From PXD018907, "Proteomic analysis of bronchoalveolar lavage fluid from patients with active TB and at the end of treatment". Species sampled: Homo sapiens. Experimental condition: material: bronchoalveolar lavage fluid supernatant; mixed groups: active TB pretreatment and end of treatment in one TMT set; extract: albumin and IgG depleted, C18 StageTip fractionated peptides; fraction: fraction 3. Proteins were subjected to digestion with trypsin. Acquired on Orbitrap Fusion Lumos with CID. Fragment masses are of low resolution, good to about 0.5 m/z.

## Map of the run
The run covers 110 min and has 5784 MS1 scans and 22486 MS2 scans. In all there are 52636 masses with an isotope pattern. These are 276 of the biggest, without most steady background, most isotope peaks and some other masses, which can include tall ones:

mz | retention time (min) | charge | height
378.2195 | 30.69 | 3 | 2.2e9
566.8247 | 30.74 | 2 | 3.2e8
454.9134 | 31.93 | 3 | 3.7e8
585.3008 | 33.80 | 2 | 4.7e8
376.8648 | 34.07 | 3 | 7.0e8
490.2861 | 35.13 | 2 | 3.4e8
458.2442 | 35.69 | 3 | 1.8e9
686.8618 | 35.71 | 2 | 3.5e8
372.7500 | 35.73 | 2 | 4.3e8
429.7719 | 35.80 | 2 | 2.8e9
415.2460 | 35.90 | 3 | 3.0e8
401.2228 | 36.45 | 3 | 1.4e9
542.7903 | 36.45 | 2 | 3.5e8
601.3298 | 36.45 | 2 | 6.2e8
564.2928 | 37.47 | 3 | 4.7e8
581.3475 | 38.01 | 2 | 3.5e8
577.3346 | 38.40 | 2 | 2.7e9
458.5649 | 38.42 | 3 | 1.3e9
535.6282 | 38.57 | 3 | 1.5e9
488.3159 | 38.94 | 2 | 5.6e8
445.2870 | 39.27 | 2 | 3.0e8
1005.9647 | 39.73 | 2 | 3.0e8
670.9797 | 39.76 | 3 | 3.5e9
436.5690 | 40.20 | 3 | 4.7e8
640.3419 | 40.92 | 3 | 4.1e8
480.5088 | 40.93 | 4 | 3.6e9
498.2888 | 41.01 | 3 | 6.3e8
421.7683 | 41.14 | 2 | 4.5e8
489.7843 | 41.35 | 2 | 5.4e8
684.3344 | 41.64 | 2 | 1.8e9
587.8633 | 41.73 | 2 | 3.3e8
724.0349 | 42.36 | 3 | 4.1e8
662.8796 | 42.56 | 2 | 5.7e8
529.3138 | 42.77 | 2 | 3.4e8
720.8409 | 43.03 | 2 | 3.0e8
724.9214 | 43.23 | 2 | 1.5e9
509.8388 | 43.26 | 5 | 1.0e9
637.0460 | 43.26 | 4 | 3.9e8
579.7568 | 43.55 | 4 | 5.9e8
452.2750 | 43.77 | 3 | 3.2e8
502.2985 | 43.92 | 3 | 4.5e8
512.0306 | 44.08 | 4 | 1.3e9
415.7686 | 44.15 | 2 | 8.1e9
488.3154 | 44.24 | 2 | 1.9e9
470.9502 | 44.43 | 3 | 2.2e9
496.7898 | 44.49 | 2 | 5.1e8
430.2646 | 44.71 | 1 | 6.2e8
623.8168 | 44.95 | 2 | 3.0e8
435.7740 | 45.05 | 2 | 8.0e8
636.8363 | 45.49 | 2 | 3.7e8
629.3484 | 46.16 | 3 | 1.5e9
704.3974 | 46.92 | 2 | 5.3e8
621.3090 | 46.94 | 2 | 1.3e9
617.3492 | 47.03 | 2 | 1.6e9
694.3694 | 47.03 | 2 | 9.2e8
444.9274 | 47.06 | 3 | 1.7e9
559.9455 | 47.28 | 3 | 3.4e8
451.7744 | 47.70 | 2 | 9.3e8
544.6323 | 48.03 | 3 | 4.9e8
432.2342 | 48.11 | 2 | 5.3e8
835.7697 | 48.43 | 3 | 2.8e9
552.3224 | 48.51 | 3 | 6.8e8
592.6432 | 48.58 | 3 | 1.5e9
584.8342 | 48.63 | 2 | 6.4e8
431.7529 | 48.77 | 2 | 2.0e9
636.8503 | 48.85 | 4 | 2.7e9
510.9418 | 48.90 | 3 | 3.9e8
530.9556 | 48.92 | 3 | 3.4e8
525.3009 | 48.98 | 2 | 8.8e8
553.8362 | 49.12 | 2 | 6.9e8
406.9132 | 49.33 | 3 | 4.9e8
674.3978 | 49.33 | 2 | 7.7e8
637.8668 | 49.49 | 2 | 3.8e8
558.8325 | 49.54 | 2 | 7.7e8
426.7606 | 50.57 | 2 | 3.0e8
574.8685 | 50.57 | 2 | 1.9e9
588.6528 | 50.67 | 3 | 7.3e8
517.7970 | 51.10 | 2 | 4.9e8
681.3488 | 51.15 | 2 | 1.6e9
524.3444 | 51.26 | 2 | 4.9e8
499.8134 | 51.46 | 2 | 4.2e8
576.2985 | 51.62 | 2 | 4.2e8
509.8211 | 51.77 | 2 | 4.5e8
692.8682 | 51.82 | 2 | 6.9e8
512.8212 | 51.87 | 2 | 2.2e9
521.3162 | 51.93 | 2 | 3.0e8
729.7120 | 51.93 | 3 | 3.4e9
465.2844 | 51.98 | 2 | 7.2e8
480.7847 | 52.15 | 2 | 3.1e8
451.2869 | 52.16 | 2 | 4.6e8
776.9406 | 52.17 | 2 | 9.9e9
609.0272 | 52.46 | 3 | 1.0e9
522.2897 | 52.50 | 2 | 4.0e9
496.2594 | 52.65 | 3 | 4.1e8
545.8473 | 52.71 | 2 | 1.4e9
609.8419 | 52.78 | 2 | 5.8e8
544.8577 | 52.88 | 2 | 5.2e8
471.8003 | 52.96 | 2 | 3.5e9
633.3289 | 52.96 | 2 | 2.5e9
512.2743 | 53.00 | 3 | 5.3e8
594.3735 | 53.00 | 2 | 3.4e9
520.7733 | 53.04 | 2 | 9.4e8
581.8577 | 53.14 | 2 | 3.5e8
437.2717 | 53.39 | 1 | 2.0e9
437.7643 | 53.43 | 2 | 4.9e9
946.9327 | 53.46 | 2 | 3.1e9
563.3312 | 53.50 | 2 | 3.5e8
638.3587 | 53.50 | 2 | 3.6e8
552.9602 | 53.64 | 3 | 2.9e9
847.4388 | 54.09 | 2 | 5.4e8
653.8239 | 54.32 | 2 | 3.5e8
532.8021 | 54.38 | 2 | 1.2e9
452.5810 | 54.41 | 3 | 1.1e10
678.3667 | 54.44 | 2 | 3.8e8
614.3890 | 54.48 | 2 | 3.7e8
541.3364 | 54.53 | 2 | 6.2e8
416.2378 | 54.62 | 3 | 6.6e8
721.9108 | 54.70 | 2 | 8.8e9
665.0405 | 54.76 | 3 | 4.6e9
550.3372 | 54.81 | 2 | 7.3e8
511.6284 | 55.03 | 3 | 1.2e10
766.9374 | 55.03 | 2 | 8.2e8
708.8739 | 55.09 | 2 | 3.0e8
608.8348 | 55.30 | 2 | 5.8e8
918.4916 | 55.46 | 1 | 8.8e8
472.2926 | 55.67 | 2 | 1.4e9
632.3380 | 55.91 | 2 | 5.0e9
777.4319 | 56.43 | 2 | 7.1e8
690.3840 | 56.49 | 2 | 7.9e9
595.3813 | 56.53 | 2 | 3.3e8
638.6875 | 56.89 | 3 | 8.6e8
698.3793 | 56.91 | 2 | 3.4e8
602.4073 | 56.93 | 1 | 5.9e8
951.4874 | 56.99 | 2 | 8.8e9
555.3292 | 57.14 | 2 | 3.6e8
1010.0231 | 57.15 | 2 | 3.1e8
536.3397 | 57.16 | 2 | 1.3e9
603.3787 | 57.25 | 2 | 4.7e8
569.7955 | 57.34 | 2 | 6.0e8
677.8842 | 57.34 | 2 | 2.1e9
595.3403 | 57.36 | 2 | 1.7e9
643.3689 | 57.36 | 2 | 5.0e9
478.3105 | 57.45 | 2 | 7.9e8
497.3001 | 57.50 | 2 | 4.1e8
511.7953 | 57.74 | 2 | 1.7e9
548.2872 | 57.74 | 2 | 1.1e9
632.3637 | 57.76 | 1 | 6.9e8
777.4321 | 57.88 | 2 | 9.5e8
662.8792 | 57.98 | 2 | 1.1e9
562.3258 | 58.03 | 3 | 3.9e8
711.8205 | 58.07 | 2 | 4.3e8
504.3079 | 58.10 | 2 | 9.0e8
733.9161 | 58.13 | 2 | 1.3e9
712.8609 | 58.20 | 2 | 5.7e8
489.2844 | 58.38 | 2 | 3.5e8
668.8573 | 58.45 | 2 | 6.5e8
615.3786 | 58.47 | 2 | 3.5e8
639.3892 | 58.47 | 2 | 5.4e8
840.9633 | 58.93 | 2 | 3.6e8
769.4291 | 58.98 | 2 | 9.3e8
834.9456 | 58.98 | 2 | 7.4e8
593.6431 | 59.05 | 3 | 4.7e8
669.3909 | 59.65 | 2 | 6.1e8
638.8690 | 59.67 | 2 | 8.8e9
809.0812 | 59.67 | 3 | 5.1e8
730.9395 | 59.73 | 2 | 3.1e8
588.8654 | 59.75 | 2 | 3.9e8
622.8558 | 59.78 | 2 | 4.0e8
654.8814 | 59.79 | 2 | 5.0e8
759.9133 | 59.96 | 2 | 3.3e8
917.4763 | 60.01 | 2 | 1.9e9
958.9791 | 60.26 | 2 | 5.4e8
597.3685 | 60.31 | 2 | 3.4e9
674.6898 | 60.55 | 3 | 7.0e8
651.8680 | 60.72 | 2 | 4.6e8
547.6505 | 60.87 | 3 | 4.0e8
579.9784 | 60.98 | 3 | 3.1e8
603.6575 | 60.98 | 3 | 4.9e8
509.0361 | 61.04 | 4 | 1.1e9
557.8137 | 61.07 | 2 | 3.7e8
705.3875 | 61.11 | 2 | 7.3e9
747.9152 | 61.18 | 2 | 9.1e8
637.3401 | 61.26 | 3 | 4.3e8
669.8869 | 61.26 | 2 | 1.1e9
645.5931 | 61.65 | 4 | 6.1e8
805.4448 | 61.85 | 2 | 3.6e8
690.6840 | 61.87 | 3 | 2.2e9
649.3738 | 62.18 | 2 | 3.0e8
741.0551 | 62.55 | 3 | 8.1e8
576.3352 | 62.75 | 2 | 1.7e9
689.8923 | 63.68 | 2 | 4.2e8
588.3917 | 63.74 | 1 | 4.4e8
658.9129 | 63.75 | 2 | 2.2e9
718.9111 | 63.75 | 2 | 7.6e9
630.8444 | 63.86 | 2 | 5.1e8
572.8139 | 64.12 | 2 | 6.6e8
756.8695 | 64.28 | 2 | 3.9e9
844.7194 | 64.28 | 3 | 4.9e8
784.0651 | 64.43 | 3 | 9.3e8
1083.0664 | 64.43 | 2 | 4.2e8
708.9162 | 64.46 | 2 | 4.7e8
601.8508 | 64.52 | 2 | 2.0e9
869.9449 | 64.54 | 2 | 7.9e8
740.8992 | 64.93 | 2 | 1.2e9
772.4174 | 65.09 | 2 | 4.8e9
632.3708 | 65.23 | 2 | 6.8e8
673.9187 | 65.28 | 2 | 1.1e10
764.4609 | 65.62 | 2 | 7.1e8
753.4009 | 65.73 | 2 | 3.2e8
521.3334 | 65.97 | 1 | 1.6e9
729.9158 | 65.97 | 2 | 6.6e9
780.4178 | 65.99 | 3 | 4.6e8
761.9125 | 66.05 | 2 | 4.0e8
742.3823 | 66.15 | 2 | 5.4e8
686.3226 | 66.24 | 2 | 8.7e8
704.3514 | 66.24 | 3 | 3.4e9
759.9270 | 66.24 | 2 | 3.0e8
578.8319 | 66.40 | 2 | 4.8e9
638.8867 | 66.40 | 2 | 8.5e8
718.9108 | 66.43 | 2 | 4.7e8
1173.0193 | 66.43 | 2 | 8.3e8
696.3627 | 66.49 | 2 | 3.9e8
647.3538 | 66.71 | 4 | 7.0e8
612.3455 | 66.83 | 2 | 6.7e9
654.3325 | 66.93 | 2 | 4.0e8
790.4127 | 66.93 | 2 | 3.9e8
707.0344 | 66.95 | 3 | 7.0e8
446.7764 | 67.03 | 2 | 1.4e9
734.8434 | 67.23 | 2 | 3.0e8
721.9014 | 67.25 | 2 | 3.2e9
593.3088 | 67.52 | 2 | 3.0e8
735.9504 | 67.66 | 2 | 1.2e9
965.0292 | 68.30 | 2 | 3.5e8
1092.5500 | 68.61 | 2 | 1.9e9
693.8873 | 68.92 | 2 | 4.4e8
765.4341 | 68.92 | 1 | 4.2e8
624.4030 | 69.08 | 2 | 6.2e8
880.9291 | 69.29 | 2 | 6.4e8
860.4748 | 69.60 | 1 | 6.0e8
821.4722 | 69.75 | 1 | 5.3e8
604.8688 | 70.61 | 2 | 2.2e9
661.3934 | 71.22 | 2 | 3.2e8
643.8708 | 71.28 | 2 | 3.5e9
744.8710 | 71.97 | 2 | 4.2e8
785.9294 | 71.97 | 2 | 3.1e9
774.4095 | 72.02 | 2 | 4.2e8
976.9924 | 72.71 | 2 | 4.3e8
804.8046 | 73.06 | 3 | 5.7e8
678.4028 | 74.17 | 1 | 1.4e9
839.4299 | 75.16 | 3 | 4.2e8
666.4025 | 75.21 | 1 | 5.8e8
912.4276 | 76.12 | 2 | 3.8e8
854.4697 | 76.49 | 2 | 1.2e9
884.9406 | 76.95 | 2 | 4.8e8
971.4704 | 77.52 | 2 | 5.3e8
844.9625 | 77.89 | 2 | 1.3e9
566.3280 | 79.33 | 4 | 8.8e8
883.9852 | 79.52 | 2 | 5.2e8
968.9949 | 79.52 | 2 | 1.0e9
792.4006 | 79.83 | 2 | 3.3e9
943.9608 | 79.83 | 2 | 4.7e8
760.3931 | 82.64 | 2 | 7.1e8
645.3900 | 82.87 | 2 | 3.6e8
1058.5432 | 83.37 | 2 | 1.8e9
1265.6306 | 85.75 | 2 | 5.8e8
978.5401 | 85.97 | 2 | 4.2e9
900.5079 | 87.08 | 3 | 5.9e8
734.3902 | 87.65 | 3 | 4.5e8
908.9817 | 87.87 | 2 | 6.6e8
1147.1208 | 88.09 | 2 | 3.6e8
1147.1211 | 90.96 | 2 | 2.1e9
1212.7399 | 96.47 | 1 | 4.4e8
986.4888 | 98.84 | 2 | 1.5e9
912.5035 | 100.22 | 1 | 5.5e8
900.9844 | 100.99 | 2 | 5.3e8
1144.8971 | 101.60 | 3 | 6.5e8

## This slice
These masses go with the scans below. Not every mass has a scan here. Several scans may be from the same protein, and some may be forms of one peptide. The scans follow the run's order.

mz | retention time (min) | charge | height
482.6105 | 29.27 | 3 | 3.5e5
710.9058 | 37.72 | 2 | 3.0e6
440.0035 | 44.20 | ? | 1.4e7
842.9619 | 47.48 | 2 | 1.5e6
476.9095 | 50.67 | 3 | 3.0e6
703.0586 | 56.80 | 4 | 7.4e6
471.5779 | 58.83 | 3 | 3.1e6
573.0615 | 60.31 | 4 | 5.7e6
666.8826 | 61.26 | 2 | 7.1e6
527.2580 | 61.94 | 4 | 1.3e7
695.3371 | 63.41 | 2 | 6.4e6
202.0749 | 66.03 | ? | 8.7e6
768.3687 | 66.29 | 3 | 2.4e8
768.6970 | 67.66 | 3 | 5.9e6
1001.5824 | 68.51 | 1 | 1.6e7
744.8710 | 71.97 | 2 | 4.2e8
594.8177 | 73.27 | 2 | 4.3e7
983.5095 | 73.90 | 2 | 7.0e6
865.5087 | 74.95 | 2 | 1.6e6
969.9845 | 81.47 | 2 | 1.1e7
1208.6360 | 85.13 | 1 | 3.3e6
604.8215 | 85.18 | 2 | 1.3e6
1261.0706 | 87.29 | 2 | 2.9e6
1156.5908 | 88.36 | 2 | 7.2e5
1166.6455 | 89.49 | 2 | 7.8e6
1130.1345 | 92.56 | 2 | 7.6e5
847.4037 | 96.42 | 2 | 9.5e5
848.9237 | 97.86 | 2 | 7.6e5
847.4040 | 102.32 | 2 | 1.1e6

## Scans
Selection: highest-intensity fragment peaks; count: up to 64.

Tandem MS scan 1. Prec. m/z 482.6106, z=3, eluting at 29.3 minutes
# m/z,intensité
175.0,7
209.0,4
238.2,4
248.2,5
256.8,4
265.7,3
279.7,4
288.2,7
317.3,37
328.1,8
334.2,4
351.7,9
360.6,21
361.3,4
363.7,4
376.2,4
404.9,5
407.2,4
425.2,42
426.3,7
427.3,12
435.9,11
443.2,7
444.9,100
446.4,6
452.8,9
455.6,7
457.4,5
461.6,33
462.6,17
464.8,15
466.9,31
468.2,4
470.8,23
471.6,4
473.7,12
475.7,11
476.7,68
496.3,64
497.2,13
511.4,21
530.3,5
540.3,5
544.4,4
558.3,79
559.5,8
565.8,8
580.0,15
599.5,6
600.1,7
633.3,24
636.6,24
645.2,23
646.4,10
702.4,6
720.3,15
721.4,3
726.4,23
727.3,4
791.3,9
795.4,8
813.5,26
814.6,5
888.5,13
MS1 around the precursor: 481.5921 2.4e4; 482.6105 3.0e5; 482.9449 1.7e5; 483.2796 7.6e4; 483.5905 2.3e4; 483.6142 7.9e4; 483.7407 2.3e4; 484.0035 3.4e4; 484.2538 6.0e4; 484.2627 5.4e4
Annotation: 175.0: y1 +R, 288.2: y2 +L, 425.2: y3 +H, 496.3: y4 +A, 633.3: y5 +H, 317.3: y5^2, 720.3: y6 +S, 360.6: y6^2, 791.3: y7 +A, 888.5: y8 +P, 444.9: y8^2, 558.3: b3 +(tmt)-QSL, 726.4: b5 +PA, 813.5: b6 +S, 475.7: b7^2 +H, 511.4: b8^2 +A, 580.0: b9^2 +H, 636.6: b10^2 +L, 702.4: y6-18, 351.7: y6-18^2, 435.9: y8-18^2, 427.3: b2-18, 540.3: b3-18, 466.9: b7-18^2, 530.3: a3, 476.7: prec-18^3, 426.3: y3 M+1, 497.2: y4 M+1, 559.5: b3 M+1, 721.4: y6 M+1, 727.3: b5 M+1, 814.6: b6 M+1
Best hit: (tmt)-QSLPASHAHLR
Confidence in the match: 99%

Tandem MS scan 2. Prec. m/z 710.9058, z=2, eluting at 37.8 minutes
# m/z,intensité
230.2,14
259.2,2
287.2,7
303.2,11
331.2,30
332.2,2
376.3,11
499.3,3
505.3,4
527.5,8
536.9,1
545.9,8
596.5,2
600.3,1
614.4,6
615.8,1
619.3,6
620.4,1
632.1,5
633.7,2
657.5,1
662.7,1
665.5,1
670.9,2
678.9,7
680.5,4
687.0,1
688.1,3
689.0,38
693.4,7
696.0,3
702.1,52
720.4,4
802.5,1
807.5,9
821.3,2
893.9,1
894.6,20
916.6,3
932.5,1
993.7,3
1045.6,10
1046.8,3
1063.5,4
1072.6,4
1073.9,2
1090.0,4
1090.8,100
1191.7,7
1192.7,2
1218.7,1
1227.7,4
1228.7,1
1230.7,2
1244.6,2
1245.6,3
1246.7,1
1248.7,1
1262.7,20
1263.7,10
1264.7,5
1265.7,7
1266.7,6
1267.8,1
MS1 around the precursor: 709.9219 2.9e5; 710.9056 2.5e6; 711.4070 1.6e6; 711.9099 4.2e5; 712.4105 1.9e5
Annotation: 376.3: y1 +K(tmt), 505.3: y2 +E, 619.3: y3 +N, 720.4: y4 +T, 807.5: y5 +S, 894.6: y6 +S, 993.7: y7 +V, 1090.8: y8 +P, 545.9: y8^2, 331.2: b1 +(tmt)-T, 527.5: b3 +PV, 614.4: b4 +S, 802.5: b6 +ST, 916.6: b7 +N, 1045.6: b8 +E, 1072.6: y8-18, 303.2: a1, 499.3: a3, 702.1: prec-18^2, 620.4: y3 M+1
Best hit: (tmt)-TPVSSTNEK(tmt)
Confidence in the match: 99%

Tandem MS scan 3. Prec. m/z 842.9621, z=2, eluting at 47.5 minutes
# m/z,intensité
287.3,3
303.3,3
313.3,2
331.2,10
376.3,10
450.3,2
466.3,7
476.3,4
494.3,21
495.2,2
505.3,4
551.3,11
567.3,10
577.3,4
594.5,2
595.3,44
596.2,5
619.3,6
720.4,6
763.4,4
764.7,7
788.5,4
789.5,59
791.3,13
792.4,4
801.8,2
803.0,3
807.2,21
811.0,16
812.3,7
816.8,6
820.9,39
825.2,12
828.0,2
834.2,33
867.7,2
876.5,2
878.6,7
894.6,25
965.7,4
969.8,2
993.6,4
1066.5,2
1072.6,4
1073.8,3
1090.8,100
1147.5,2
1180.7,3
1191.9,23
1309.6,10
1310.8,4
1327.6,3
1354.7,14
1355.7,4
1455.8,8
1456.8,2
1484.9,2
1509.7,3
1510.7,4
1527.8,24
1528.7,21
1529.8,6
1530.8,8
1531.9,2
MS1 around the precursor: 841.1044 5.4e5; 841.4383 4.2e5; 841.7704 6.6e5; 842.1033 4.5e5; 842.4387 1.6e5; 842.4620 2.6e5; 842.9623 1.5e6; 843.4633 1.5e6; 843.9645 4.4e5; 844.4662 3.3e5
Relative to scan 2, the neutral mass is about 264.11 Da heavier. Recurring here: that scan's y1, y2, y3, y4, y5, y6, y7 and y8. Shifted by that mass: scan 2's b3 to 791.3 (b5 here), b4 to 878.6 (b6 here), b6 to 1066.5 (b8 here), b7 to 1180.7 (b9 here), b8 to 1309.6 (b10 here).
Annotation: 376.3: y1 +K(tmt), 505.3: y2 +E, 619.3: y3 +N, 720.4: y4 +T, 807.2: y5 +S, 894.6: y6 +S, 993.6: y7 +V, 1090.8: y8 +P, 1191.9: y9 +T, 1354.7: y10 +Y, 331.2: b1 +(tmt)-T, 494.3: b2 +Y, 595.3: b3 +T, 791.3: b5 +PV, 878.6: b6 +S, 965.7: b7 +S, 1066.5: b8 +T, 1180.7: b9 +N, 1309.6: b10 +E, 789.5: y5-18, 876.5: y6-18, 1072.6: y8-18, 476.3: b2-18, 577.3: b3-18, 303.3: a1, 466.3: a2, 567.3: a3, 763.4: a5, 834.2: prec-18^2, 495.2: b2 M+1, 596.2: b3 M+1, 792.4: b5 M+1, 1310.8: b10 M+1, 1355.7: y10 M+1
Best hit: (tmt)-TYTPVSSTNEK(tmt)
Confidence in the match: 99%

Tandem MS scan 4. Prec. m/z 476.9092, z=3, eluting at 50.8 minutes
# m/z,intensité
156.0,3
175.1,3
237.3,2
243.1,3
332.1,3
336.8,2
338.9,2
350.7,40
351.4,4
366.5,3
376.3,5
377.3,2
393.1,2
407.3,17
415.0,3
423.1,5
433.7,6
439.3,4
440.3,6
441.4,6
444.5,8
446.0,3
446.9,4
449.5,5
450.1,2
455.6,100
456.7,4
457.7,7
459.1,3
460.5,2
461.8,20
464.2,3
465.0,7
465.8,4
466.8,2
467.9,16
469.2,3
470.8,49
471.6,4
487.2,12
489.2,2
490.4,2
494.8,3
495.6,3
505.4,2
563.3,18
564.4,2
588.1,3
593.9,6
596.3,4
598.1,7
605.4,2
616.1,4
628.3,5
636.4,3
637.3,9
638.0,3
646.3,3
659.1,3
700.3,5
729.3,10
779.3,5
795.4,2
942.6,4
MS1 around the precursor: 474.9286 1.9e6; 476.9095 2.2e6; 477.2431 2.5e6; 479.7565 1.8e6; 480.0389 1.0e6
Annotation: 156.0: y1 +H, 243.1: y2 +S, 487.2: y4 +PM(ox), 616.1: y5 +E, 729.3: y6 +L, 433.7: y7^2 +H, 464.2: b2 +(tmt)-SF, 563.3: b3 +V, 700.3: b4 +H, 350.7: b4^2, 407.3: b5^2 +L, 942.6: b6 +E, 637.3: b9^2 +PM(ox)S, 470.8: prec-18^3, 564.4: b3 M+1
Best hit: (tmt)-SFVHLEPM(ox)SH
Confidence in the match: 98%

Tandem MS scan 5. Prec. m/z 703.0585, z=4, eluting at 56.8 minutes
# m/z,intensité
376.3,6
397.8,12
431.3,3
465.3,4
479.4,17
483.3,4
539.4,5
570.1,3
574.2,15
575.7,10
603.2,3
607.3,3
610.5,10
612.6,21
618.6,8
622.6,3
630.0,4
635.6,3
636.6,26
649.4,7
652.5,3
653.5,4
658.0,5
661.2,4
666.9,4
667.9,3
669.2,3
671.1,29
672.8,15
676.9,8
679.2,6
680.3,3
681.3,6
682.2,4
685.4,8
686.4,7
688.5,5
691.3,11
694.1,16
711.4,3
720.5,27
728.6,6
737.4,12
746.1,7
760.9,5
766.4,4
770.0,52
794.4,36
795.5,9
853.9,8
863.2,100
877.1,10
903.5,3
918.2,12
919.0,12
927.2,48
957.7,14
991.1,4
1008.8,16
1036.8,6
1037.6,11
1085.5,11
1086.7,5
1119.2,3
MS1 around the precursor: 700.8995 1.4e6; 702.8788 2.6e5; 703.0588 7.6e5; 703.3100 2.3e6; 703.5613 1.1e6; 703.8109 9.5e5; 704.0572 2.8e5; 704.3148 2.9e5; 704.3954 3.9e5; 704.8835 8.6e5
Annotation: 676.9: y11^2, 770.0: y13^2 +VS, 863.2: y14^2 +W, 575.7: y14^3, 1008.8: y16^2 +YQ, 672.8: y16^3, 574.2: b3 +(tmt)-SPC(cam), 737.4: b4 +Y, 794.4: b5 +G, 397.8: b5^2, 1085.5: b7 +YQ, 877.1: b20^3, 681.3: y6-18, 853.9: y14-18^2, 766.4: a5, 479.4: y8^2 or b6^2, 720.5: y12^2 or b10-18^2, 918.2: b13-18^2 or y15-18^2, 927.2: y15^2 or b13^2, 795.5: b5 M+1
Best hit: (tmt)-SPC(cam)YGYQWVSEEHEEAHHTAY
Confidence in the match: 99%

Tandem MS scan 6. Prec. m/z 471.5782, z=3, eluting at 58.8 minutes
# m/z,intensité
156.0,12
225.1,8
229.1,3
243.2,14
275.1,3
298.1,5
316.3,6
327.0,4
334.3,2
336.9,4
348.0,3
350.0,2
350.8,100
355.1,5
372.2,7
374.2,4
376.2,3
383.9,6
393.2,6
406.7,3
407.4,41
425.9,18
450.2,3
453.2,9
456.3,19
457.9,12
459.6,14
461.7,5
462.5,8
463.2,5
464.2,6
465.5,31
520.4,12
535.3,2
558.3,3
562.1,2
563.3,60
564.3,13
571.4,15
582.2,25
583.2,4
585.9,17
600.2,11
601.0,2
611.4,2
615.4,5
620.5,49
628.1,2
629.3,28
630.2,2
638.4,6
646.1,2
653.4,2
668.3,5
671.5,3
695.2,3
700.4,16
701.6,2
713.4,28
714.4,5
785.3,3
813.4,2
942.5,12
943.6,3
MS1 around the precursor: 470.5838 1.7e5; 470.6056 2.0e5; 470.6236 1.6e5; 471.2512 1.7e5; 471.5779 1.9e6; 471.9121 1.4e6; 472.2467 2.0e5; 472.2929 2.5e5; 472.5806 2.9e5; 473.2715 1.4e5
Relative to scan 4, this peptide measures about 15.99 Da lighter. The peaks in common include that scan's b2, b3, b4, b4^2, b5^2, b6, y1 and y2. Moved by the same mass, divided by the ion's charge: scan 4's b9^2 to 629.3, y5 to 600.2, y6 to 713.4, y7^2 to 425.9.
Annotation: 156.0: y1 +H, 243.2: y2 +S, 374.2: y3 +M, 600.2: y5 +EP, 713.4: y6 +L, 425.9: y7^2 +H, 464.2: b2 +(tmt)-SF, 563.3: b3 +V, 700.4: b4 +H, 350.8: b4^2, 813.4: b5 +L, 407.4: b5^2, 942.5: b6 +E, 520.4: b7^2 +P, 585.9: b8^2 +M, 629.3: b9^2 +S, 225.1: y2-18, 453.2: y4-18, 620.5: b9-18^2, 535.3: a3, 465.5: prec-18^3, 564.3: b3 M+1, 601.0: y5 M+1, 701.6: b4 M+1, 714.4: y6 M+1, 943.6: b6 M+1
Best hit: (tmt)-SFVHLEPMSH
Confidence in the match: 99%

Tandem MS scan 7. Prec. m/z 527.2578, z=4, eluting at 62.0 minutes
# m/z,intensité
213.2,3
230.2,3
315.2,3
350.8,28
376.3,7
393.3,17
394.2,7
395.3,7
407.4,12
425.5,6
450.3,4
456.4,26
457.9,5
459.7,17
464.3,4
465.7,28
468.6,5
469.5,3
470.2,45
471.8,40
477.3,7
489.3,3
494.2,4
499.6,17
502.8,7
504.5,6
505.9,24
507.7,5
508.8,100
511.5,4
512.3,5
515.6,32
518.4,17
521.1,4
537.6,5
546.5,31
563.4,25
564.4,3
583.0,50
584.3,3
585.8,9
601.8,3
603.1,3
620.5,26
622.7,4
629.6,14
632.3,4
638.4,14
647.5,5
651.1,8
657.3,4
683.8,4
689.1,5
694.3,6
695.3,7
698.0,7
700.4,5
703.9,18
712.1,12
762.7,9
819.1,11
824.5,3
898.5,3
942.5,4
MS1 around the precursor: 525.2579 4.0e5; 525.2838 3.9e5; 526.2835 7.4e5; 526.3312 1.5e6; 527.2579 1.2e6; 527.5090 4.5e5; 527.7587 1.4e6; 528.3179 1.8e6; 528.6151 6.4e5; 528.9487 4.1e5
Compared with scan 6, the neutral mass is about 693.29 Da heavier. Recurring here: scan 6's b2, b3, b4, b4^2, b5^2, b6, b8^2 and b9^2.
Annotation: 470.2: y4, 712.1: y6 +EL, 703.9: y12^2, 515.6: y13^3 +H, 464.3: b2 +(tmt)-SF, 563.4: b3 +V, 700.4: b4 +H, 350.8: b4^2, 407.4: b5^2 +L, 942.5: b6 +E, 471.8: b6^2, 585.8: b8^2 +PM, 629.6: b9^2 +S, 698.0: b10^2 +H, 465.7: b10^3, 762.7: b11^2 +E, 508.8: b11^3, 819.1: b12^2 +L, 546.5: b12^3, 638.4: y11-18^2, 620.5: b9-18^2, 459.7: y8-18^2 or b10-18^3, 583.0: y5 or y10^2, 564.4: b3 M+1
Best hit: (tmt)-SFVHLEPMSHELPC(cam)GH
Confidence in the match: 99%

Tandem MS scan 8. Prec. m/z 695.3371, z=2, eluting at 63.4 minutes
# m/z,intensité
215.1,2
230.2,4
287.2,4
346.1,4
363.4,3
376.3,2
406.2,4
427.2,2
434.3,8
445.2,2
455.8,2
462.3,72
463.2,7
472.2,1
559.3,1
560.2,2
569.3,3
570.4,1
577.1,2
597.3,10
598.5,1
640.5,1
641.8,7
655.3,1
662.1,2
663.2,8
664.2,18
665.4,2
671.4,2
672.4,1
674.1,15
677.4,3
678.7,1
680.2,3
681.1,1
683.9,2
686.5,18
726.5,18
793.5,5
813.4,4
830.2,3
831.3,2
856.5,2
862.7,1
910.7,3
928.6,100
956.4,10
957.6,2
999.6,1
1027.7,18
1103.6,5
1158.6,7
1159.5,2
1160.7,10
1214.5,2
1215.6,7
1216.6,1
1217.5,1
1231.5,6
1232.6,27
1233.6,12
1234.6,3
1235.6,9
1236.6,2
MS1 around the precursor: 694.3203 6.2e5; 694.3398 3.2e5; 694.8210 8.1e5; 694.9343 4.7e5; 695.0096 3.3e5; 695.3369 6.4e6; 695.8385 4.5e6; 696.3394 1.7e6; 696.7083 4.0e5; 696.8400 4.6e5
Annotation: 363.4: y3 +MGR, 462.3: y4 +V, 664.2: y6 +SD, 793.5: y7 +E, 956.4: y8 +Y, 1103.6: y9 +F, 287.2: b1 +(tmt)-G, 434.3: b2 +F, 597.3: b3 +Y, 726.5: b4 +E, 813.4: b5 +S, 928.6: b6 +D, 1027.7: b7 +V, 1158.6: b8 +M, 1215.6: b9 +G, 346.1: y3-17, 560.2: y5-17, 406.2: a2, 569.3: a3, 686.5: prec-18^2, 463.2: y4 M+1, 598.5: b3 M+1, 665.4: y6 M+1, 957.6: y8 M+1, 1159.5: b8 M+1, 1216.6: b9 M+1
Best hit: (tmt)-GFYESDVMGR
Confidence in the match: 99%

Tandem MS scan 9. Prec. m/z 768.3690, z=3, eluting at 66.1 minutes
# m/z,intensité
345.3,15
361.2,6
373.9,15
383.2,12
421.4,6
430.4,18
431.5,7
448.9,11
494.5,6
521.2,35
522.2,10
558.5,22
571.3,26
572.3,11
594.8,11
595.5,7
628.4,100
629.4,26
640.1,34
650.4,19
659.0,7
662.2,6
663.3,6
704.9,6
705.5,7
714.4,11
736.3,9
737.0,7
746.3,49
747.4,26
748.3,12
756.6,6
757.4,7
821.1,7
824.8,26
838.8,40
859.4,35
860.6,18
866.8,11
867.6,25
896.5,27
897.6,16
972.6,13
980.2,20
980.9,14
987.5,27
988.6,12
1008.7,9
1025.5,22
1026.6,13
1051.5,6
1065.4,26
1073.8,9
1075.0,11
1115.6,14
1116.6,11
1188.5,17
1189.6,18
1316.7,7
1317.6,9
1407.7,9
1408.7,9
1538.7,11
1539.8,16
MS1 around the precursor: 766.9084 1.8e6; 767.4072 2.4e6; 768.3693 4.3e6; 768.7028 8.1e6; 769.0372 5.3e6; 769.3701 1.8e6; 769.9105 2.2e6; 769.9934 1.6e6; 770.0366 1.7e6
Annotation: 345.3: y3 +GLR, 571.3: y5 +PE, 628.4: y6 +G, 383.2: y7^2 +H, 896.5: y8 +M, 448.9: y8^2, 1025.5: y9 +E, 1188.5: y10 +Y, 594.8: y10^2, 1316.7: y11 +Q, 659.0: y11^2, 361.2: b1 +(tmt)-M, 521.2: b2 +C(cam), 746.3: b4 +PQ, 373.9: b4^2, 859.4: b5 +L, 430.4: b5^2, 987.5: b6 +Q, 494.5: b6^2, 1115.6: b7 +Q, 640.1: b8^2 +Y, 1407.7: b9 +E, 1538.7: b10 +M, 838.8: b11^2 +H, 866.8: b12^2 +G, 980.2: b14^2 +PE, 1008.7: b15^2 +G, 1065.4: b16^2 +L, 1539.8: y13-18, 522.2: b2 M+1, 572.3: y5 M+1, 629.4: y6 M+1, 860.6: b5 M+1, 897.6: y8 M+1, 988.6: b6 M+1, 1026.6: y9 M+1, 1116.6: b7 M+1, 1408.7: b9 M+1
Best hit: (tmt)-MC(cam)PQLQQYEMHGPEGLR
Confidence in the match: 99%

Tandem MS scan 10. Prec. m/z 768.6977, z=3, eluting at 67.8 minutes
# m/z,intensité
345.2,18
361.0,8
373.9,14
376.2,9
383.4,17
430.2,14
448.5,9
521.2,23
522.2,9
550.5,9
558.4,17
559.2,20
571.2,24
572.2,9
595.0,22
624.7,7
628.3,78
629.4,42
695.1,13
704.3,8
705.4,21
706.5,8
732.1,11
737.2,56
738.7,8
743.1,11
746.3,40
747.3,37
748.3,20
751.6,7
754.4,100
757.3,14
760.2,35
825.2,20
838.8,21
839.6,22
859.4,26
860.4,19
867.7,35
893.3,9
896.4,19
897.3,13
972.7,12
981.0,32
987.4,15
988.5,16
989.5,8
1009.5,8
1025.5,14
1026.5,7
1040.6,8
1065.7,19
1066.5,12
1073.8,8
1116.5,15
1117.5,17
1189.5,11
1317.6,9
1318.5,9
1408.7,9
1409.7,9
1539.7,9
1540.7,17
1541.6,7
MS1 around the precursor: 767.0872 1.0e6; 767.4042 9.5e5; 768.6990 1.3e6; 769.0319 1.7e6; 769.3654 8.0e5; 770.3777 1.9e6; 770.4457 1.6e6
Against scan 9, the neutral mass is about 0.99 Da heavier. The peaks in common include that scan's b16^2, y3, y5, y6, y7^2, y8, y9 and y10^2.
Annotation: 345.2: y3 +GLR, 571.2: y5 +PE, 628.3: y6 +G, 383.4: y7^2 +H, 896.4: y8 +M, 1025.5: y9 +E, 595.0: y10^2 +Y, 1317.6: y11 +Q(deam), 972.7: y16^2, 521.2: b2 +(tmt)-MC(cam), 746.3: b4 +PQ, 859.4: b5 +L, 987.4: b6 +Q, 1116.5: b7 +Q(deam), 1408.7: b9 +YE, 1539.7: b10 +M, 838.8: b11^2 +H, 867.7: b12^2 +G, 1065.7: b16^2, 1540.7: y13-18, 522.2: b2 M+1, 572.2: y5 M+1, 629.4: y6 M+1, 860.4: b5 M+1, 897.3: y8 M+1, 1026.5: y9 M+1, 1318.5: y11 M+1, 1409.7: b9 M+1, 1541.6: y13-18 M+1
Best hit: (tmt)-MC(cam)PQLQQ(deam)YEMHGPEGLR
Confidence in the match: 70%
Other candidates: (tmt)-MC(cam)PQLQ(deam)QYEMHGPEGLR, 20%
Localization is not certain.

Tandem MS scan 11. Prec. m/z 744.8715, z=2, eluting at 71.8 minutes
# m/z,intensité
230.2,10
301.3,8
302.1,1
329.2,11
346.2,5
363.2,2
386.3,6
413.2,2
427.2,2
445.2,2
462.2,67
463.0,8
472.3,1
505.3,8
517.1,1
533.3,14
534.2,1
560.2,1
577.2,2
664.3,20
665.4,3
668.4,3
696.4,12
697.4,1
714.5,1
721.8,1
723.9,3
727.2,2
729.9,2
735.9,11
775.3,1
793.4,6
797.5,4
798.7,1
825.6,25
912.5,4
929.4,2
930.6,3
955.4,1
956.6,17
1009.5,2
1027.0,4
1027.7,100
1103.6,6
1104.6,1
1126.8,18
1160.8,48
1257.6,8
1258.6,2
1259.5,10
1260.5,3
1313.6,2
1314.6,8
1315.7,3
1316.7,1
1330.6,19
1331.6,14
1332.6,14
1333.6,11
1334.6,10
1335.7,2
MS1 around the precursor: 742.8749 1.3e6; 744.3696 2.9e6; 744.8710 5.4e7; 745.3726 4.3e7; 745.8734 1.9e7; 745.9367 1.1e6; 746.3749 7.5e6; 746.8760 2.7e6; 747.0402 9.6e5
Compared with scan 8, the neutral mass is about 99.07 Da heavier. Shared peaks include scan 8's y3, y4, y6, y7, y8 and y9. Moved by the same mass: that scan's b1 to 386.3 (b2 here), b2 to 533.3 (b3 here), b3 to 696.4 (b4 here), b4 to 825.6 (b5 here), b5 to 912.5 (b6 here).
Annotation: 363.2: y3 +MGR, 462.2: y4 +V, 577.2: y5 +D, 664.3: y6 +S, 793.4: y7 +E, 956.6: y8 +Y, 1103.6: y9 +F, 1160.8: y10 +G, 329.2: b1 +(tmt)-V, 386.3: b2 +G, 533.3: b3 +F, 696.4: b4 +Y, 825.6: b5 +E, 912.5: b6 +S, 1027.7: b7 +D, 1126.8: b8 +V, 1257.6: b9 +M, 1314.6: b10 +G, 346.2: y3-17, 445.2: y4-17, 1009.5: b7-18, 301.3: a1, 505.3: a3, 668.4: a4, 797.5: a5, 735.9: prec-18^2, 463.0: y4 M+1, 534.2: b3 M+1, 665.4: y6 M+1, 697.4: b4 M+1, 1104.6: y9 M+1, 1258.6: b9 M+1, 1315.7: b10 M+1
Best hit: (tmt)-VGFYESDVMGR
Confidence in the match: 99%

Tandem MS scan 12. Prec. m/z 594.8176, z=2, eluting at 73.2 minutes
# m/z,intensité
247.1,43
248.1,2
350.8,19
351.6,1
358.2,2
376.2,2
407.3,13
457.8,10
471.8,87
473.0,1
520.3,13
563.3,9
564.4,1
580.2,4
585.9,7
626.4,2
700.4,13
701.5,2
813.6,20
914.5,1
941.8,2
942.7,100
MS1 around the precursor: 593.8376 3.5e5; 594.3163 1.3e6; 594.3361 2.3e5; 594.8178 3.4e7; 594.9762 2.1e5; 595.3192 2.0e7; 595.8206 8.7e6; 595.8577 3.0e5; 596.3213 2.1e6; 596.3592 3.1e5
Against scan 6, this peptide measures about 224.09 Da lighter. Recurring here: that scan's b3, b4, b4^2, b5, b5^2, b6 and b7^2. Shifted by that mass: scan 6's y5 to 376.2 (y3 here).
Annotation: 247.1: y2 +PM, 376.2: y3 +E, 563.3: b3 +(tmt)-SFV, 700.4: b4 +H, 350.8: b4^2, 813.6: b5 +L, 407.3: b5^2, 942.7: b6 +E, 471.8: b6^2, 520.3: b7^2 +P, 358.2: y3-18, 585.9: prec-18^2, 564.4: b3 M+1, 701.5: b4 M+1
Best hit: (tmt)-SFVHLEPM
Confidence in the match: 99%

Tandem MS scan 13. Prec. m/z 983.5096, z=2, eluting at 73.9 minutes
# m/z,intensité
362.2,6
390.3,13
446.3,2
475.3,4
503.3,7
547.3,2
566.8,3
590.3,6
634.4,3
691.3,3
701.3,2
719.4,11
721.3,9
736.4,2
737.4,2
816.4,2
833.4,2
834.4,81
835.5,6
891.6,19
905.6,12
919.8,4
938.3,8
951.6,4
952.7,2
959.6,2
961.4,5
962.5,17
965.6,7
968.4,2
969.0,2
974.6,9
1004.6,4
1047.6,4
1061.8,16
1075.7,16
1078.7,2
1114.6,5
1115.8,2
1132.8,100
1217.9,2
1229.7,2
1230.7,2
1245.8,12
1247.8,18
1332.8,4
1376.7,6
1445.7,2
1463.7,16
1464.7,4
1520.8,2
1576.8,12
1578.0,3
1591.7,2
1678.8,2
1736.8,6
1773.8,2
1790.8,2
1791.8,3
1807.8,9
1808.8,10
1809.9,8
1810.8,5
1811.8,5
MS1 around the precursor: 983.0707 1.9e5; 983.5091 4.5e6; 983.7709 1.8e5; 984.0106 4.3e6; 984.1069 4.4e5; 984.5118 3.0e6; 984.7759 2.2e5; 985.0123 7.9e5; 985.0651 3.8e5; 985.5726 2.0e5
Annotation: 446.3: y4, 547.3: y5 +T, 634.4: y6 +S, 721.3: y7 +S, 891.6: y9 +GI, 1004.6: y10 +L, 1061.8: y11 +G, 1132.8: y12 +A, 1247.8: y13 +D, 1376.7: y14 +E, 1463.7: y15 +S, 1576.8: y16 +L, 390.3: b1 +(tmt)-C(cam), 503.3: b2 +L, 590.3: b3 +S, 719.4: b4 +E, 905.6: b6 +DA, 962.5: b7 +G, 1075.7: b8 +L, 1245.8: b10 +GI, 1332.8: b11 +S, 1520.8: b13 +ST, 1591.7: b14 +A, 1678.8: b15 +S, 1791.8: b16 +L, 1229.7: y13-18, 1445.7: y15-18, 701.3: b4-18, 1773.8: b16-18, 362.2: a1, 475.3: a2, 691.3: a4, 1047.6: a8, 834.4: b5 or y8, 974.6: prec-18^2, 1464.7: y15 M+1, 1578.0: y16 M+1
Best hit: (tmt)-C(cam)LSEDAGLGISSTASLR
Confidence in the match: 99%

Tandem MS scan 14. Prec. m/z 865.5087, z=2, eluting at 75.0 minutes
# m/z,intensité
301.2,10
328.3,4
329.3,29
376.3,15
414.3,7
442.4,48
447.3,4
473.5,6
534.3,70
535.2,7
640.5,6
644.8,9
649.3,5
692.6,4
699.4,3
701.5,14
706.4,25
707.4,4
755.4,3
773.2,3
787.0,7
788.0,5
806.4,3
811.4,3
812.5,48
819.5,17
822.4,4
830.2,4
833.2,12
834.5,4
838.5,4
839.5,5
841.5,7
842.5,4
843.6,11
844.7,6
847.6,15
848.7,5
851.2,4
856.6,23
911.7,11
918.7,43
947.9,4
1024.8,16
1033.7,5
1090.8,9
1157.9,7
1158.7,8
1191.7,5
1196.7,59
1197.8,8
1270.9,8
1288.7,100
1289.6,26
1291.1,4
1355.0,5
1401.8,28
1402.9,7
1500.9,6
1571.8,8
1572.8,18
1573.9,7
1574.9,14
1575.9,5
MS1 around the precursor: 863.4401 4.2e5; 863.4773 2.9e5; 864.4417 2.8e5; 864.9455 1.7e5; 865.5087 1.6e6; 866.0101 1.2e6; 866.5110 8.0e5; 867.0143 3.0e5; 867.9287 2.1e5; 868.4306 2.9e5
Annotation: 376.3: y1 +K(tmt), 447.3: y2 +A, 534.3: y3 +S, 649.3: y4 +D, 706.4: y5 +G, 819.5: y6 +I, 918.7: y7 +V, 1033.7: y8 +D, 1090.8: y9 +G, 1191.7: y10 +T, 1288.7: y11 +P, 644.8: y11^2, 1401.8: y12 +L, 701.5: y12^2, 329.3: b1 +(tmt)-V, 442.4: b2 +L, 640.5: b4 +PT, 812.5: b6 +GD, 911.7: b7 +V, 1024.8: b8 +I, 1196.7: b10 +GD, 301.2: a1, 414.3: a2, 856.6: prec-18^2, 535.2: y3 M+1, 707.4: y5 M+1, 1197.8: b10 M+1, 1289.6: y11 M+1, 1402.9: y12 M+1
Best hit: (tmt)-VLPTGDVIGDSAK(tmt)
Confidence in the match: 99%

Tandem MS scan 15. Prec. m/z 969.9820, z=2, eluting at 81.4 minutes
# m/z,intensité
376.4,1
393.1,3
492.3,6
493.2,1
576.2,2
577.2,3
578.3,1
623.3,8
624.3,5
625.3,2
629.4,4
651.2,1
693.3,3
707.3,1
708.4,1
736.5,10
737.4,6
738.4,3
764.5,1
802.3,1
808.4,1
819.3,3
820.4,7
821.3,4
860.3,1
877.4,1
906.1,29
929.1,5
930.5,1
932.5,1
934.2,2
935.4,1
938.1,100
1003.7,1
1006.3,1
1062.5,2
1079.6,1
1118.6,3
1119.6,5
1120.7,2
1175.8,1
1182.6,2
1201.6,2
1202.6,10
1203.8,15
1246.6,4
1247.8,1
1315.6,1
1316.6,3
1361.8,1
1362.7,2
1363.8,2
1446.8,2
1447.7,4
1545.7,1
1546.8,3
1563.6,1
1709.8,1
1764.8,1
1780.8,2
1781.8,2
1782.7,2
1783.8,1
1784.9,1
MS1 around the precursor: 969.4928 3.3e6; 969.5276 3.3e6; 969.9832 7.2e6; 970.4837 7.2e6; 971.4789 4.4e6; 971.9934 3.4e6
Annotation: 693.3: y4, 1447.7: y10, 492.3: b2 +(tmt)-DM(ox), 1246.6: b8, 493.2: b2 M+1
Best hit: (tmt)-DM(ox)YSFLEDM(ox)GLK(tmt)
Confidence in the match: 90%

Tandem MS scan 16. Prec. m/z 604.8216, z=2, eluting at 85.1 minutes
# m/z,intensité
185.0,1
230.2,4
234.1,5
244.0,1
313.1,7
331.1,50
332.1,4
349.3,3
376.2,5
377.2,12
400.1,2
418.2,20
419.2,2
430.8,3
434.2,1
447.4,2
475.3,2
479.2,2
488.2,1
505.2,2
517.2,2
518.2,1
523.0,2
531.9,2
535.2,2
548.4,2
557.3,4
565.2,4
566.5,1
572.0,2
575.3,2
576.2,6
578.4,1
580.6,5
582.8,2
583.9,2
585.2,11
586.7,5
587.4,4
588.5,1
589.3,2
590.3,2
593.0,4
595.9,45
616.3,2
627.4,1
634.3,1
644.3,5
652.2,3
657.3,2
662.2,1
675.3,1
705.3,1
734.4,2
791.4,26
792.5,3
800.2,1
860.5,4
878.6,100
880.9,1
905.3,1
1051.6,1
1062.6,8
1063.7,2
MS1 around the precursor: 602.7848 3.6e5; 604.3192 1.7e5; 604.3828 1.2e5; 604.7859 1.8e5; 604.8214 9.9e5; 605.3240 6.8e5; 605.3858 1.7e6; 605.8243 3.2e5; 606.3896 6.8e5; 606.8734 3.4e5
Annotation: 234.1: y2 +SQ, 331.1: y3 +P, 418.2: y4 +S, 565.2: y5 +F, 652.2: y6 +S, 557.3: b3 +(tmt)-VDL, 644.3: b4 +S, 791.4: b5 +F, 878.6: b6 +S, 1062.6: b8 +PS, 313.1: y3-18, 860.5: b6-18, 616.3: a4, 595.9: prec-18^2, 419.2: y4 M+1, 792.5: b5 M+1, 1063.7: b8 M+1
Best hit: (tmt)-VDLSFSPSQ
Confidence in the match: 99%

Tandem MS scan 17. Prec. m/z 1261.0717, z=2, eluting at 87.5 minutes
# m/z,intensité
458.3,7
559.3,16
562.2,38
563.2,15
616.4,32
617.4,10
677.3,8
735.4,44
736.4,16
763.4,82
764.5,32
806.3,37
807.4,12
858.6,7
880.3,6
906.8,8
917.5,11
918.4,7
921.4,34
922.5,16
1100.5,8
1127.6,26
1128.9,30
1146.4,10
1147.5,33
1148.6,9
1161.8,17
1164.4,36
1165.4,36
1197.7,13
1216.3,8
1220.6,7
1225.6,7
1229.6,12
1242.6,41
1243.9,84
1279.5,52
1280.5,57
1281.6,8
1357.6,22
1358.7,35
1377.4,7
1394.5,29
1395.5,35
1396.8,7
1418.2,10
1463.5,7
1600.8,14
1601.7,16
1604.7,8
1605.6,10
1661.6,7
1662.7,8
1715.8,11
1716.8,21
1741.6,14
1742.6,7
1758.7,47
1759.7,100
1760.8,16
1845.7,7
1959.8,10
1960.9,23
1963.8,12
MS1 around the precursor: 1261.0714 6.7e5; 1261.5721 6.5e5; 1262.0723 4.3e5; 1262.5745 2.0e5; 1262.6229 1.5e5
Annotation: 562.2: y4, 677.3: y5 +D, 806.3: y6 +E, 921.4: y7 +N(deam), 1164.4: y9 +QD, 1279.5: y10 +D, 1394.5: y11 +N(deam), 1604.7: y13 +PL, 1661.6: y14 +G, 1758.7: y15 +P, 458.3: b2 +(tmt)-DL, 559.3: b3 +T, 616.4: b4 +G, 763.4: b5 +F, 917.5: b7 +PG, 1127.6: b9 +PL, 1242.6: b10 +N(deam), 1357.6: b11 +D, 1600.8: b13 +QD, 1715.8: b14 +N(deam), 1959.8: b16 +ED, 1146.4: y9-18, 1377.4: y11-17, 1741.6: y15-17, 1225.6: b10-17, 735.4: a5, 563.2: y4 M+1, 617.4: b4 M+1, 764.5: b5 M+1, 807.4: y6 M+1, 918.4: b7 M+1, 922.5: y7 M+1, 1601.7: b13 M+1, 1662.7: y14 M+1, 1742.6: y15-17 M+1
Best hit: (tmt)-DLTGFPGPLN(deam)DQDN(deam)EDC(cam)INR
Confidence in the match: 98%

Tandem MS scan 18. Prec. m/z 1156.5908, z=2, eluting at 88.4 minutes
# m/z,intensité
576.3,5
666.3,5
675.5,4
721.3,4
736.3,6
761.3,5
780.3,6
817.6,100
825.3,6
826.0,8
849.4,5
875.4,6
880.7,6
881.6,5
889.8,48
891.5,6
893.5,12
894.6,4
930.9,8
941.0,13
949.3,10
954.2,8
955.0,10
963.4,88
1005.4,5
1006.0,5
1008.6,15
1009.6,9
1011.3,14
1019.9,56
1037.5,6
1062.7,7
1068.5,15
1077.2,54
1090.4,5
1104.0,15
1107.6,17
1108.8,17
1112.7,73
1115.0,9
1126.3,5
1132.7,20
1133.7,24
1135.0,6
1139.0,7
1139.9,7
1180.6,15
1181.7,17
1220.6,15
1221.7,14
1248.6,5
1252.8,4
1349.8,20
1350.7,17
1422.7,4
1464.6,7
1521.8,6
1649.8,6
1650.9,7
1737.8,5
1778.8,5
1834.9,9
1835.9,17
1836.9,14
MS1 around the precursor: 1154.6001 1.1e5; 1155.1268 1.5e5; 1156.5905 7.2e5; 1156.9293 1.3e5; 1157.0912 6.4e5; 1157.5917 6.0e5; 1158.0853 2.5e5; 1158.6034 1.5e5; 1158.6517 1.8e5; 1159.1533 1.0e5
Compared with scan 13, the neutral mass is about 346.16 Da heavier. Shared peaks include that scan's y7, y9 and y12. Moved by the same mass: scan 13's b1 to 736.3 (b5 here), b2 to 849.4 (b6 here).
Annotation: 721.3: y7, 891.5: y9 +GI, 1132.7: y12 +AGL, 576.3: b4, 736.3: b5 +C(cam), 849.4: b6 +L, 1180.6: b9 +SED, 1037.5: a8, 1650.9: a15
Best hit: (tmt)-AGAFC(cam)LSEDAGLGISSTASLR
Confidence in the match: 90%

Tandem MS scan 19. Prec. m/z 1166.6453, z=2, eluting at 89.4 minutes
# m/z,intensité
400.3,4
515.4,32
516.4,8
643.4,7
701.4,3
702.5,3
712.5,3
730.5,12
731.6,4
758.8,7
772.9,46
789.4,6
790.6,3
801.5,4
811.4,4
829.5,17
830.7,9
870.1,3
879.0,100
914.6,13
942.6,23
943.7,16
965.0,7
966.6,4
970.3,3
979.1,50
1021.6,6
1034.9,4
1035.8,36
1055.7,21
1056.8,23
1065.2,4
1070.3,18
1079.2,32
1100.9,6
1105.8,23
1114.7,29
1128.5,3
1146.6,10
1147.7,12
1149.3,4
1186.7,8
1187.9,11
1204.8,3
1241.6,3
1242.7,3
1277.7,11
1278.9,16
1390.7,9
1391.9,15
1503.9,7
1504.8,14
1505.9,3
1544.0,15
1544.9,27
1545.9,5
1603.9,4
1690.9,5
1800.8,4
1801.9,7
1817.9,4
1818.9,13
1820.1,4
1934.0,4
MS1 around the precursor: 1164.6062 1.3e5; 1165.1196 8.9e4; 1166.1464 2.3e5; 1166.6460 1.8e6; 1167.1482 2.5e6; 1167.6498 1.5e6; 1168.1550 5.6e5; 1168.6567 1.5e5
Annotation: 789.4: y8, 1146.6: y9 +K(tmt), 1277.7: y10 +M, 1390.7: y11 +L, 1503.9: y12 +L, 1817.9: y15 +QSV, 400.3: b2 +(tmt)-AV, 515.4: b3 +D, 643.4: b4 +Q, 730.5: b5 +S, 829.5: b6 +V, 942.6: b7 +L, 1055.7: b8 +L, 1186.7: b9 +M, 1544.0: b10 +K(tmt), 772.9: b10^2, 879.0: b12^2 +PD, 712.5: b5-18, 811.4: b6-18, 702.5: a5, 801.5: a6, 914.6: a7, 516.4: b3 M+1, 731.6: b5 M+1, 790.6: y8 M+1, 830.7: b6 M+1, 943.7: b7 M+1
Best hit: (tmt)-AVDQSVLLMK(tmt)PDAELSAS
Confidence in the match: 99%

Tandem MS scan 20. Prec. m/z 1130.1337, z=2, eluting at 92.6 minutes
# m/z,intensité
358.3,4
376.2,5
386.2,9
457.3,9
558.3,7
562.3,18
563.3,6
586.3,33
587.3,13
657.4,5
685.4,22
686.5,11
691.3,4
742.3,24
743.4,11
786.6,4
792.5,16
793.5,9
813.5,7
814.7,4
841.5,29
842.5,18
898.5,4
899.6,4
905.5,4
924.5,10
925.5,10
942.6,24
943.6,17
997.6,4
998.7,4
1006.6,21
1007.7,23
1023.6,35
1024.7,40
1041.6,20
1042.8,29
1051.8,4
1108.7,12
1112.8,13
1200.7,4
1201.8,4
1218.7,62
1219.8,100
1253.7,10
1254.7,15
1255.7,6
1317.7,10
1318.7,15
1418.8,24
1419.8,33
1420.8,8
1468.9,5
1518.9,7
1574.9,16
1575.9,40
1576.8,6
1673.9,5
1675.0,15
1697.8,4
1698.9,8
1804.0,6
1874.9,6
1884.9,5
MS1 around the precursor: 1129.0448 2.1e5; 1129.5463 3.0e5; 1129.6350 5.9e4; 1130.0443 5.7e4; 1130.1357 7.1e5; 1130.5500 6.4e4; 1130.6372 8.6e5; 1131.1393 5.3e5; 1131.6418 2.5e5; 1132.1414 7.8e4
Annotation: 376.2: y1 +K(tmt), 562.3: y2 +W, 691.3: y3 +E, 792.5: y4 +T, 905.5: y5 +I, 1006.6: y6 +T, 1218.7: y8 +PD, 1317.7: y9 +V, 1418.8: y10 +T, 1574.9: y12 +GV, 1673.9: y13 +V, 386.2: b2 +(tmt)-GV, 457.3: b3 +A, 586.3: b4 +E, 685.4: b5 +V, 742.3: b6 +G, 841.5: b7 +V, 942.6: b8 +T, 1041.6: b9 +V, 1253.7: b11 +PD, 1697.8: b15, 1200.7: y8-18, 1201.8: y8-17, 924.5: b8-18, 1023.6: b9-18, 558.3: a4, 657.4: a5, 813.5: a7, 563.3: y2 M+1, 587.3: b4 M+1, 686.5: b5 M+1, 743.4: b6 M+1, 793.5: y4 M+1, 842.5: b7 M+1, 943.6: b8 M+1
Best hit: (tmt)-GVAEVGVTVPDTITEWK(tmt)
Confidence in the match: 99%

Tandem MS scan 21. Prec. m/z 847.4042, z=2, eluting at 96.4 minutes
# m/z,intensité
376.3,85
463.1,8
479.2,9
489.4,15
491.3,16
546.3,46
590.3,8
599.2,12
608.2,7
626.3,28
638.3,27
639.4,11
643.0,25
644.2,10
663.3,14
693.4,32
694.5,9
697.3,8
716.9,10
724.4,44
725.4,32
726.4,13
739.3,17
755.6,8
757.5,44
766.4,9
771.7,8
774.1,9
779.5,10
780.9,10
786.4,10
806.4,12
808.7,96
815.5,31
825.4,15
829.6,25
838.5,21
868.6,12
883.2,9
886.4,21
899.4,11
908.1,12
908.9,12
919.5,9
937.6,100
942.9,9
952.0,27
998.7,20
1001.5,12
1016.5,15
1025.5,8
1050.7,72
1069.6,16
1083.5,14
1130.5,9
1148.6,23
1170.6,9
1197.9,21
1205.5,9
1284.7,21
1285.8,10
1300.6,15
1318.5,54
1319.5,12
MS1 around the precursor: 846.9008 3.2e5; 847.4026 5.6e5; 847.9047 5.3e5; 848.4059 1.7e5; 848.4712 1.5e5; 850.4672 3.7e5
Annotation: 376.3: y1 +K(tmt), 489.4: y2 +L, 546.3: y3 +G, 693.4: y4 +M(ox), 808.7: y5 +D, 937.6: y6 +E, 1050.7: y7 +L, 1197.9: y8 +F, 1284.7: y9 +S, 643.0: y9^2, 724.4: y10^2 +Y, 757.5: b6, 886.4: b7 +E, 1001.5: b8 +D, 1148.6: b9 +M(ox), 1205.5: b10 +G, 1318.5: b11 +L, 590.3: y8-18^2, 479.2: b4-18, 626.3: b5-18, 739.3: b6-18, 1130.5: b9-18, 1300.6: b11-18, 838.5: prec-18^2, 694.5: y4 M+1, 1285.8: y9 M+1, 1319.5: b11 M+1
Best hit: DMYSFLEDM(ox)GLK(tmt)
Confidence in the match: 99%

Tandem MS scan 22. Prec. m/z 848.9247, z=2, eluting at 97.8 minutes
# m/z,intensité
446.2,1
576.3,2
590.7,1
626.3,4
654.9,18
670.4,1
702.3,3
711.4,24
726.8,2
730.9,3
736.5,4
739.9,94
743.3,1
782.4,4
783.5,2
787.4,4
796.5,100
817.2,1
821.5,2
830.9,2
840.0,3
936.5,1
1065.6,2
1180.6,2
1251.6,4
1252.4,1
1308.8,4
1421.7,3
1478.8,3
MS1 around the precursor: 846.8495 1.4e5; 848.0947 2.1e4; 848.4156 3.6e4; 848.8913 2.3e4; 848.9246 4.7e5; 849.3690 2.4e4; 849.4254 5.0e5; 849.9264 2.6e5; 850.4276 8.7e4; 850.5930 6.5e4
Annotation: 446.2: y5, 736.5: b5, 936.5: b7 +LS, 1065.6: b8 +E, 1180.6: b9 +D, 1251.6: b10 +A, 1308.8: b11 +G, 1421.7: b12 +L, 711.4: b12^2, 1478.8: b13 +G, 840.0: prec-18^2, 1252.4: b10 M+1
Best hit: (tmt)-AGAFC(cam)LSEDAGLGIS
Confidence in the match: 90%

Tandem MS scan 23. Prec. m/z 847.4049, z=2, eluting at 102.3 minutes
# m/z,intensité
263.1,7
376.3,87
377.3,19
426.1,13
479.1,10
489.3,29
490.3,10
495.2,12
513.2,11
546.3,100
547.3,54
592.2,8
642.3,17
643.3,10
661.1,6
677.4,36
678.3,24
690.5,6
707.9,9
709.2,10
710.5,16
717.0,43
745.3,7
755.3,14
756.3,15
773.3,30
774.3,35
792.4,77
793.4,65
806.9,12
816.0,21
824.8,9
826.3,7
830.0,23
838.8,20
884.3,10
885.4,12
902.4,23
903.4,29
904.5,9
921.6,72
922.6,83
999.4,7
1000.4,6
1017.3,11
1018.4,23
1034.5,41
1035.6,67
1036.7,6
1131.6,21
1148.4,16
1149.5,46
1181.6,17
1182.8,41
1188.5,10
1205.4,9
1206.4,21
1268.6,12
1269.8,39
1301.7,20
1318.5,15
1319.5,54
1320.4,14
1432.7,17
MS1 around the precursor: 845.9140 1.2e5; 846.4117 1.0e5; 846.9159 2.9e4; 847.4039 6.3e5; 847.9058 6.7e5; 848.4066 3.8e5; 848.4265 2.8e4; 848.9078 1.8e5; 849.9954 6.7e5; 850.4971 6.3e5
Same precursor as scan 21, but 6 min later. A modification may sit on another residue here, which would move the fragments between the two sites. The peaks in common include that scan's b9, b10, b11, y1, y2 and y3.
Annotation: 376.3: y1 +K(tmt), 489.3: y2 +L, 546.3: y3 +G, 677.4: y4 +M, 792.4: y5 +D, 921.6: y6 +E, 1034.5: y7 +L, 1181.6: y8 +F, 1268.6: y9 +S, 263.1: b2 +DM(ox), 426.1: b3 +Y, 513.2: b4 +S, 773.3: b6 +FL, 902.4: b7 +E, 1017.3: b8 +D, 1148.4: b9 +M, 1205.4: b10 +G, 1318.5: b11 +L, 903.4: y6-18, 495.2: b4-18, 642.3: b5-18, 755.3: b6-18, 884.3: b7-18, 999.4: b8-18, 745.3: a6, 377.3: y1 M+1, 490.3: y2 M+1, 904.5: y6-18 M+1
Best hit: DM(ox)YSFLEDMGLK(tmt)
Confidence in the match: 99%

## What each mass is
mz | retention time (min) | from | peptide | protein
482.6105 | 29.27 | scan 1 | (tmt)-QSLPASHAHLR | A2M
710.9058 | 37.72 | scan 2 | (tmt)-TPVSSTNEK(tmt) | A2M
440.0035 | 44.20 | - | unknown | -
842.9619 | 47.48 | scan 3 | (tmt)-TYTPVSSTNEK(tmt) | A2M
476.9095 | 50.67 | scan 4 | (tmt)-SFVHLEPM(ox)SH | A2M
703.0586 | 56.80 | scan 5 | (tmt)-SPC(cam)YGYQWVSEEHEEAHHTAY | A2M
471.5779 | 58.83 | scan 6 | (tmt)-SFVHLEPMSH | A2M
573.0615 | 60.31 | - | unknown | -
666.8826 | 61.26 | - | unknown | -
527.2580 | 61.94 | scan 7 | (tmt)-SFVHLEPMSHELPC(cam)GH | A2M
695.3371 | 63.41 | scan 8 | (tmt)-GFYESDVMGR | A2M
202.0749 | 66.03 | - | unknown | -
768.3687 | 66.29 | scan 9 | (tmt)-MC(cam)PQLQQYEMHGPEGLR | A2M
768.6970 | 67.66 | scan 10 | (tmt)-MC(cam)PQLQQ(deam)YEMHGPEGLR (site uncertain) | A2M
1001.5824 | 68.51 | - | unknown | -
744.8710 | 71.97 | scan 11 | (tmt)-VGFYESDVMGR | A2M
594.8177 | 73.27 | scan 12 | (tmt)-SFVHLEPM | A2M
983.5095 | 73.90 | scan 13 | (tmt)-C(cam)LSEDAGLGISSTASLR | A2M (or a close relative)
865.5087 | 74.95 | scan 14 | (tmt)-VLPTGDVIGDSAK(tmt) | A2M
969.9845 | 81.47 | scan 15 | (tmt)-DM(ox)YSFLEDM(ox)GLK(tmt) | A2M
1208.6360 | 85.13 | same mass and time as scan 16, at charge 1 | (tmt)-VDLSFSPSQ | A2M
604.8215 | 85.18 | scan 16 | (tmt)-VDLSFSPSQ | A2M
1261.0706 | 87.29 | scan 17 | (tmt)-DLTGFPGPLN(deam)DQDN(deam)EDC(cam)INR | A2M
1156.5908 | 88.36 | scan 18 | (tmt)-AGAFC(cam)LSEDAGLGISSTASLR | A2M (or a close relative)
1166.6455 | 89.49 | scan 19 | (tmt)-AVDQSVLLMK(tmt)PDAELSAS | A2M
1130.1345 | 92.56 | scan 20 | (tmt)-GVAEVGVTVPDTITEWK(tmt) | A2M (or a close relative)
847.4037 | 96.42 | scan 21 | DMYSFLEDM(ox)GLK(tmt) | A2M
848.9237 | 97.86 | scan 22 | (tmt)-AGAFC(cam)LSEDAGLGIS | A2M (or a close relative)
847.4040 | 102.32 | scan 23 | DM(ox)YSFLEDMGLK(tmt) | A2M

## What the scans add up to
- Scans 1, 2, 3, 4, 5, 6, 7, 8, 9, 10, 11, 12, 13, 14, 15, 16, 17, 18, 19, 20, 21, 22 and 23: 19 peptides of Alpha-2-macroglobulin (A2M, P01023). These scans cover residues 429-449, 457-472, 545-557, 568-586, 599-616, 626-645, 654-676, 688-715 and 750-787 of its 1474 residues. 4 of the peptides could also come from a close relative.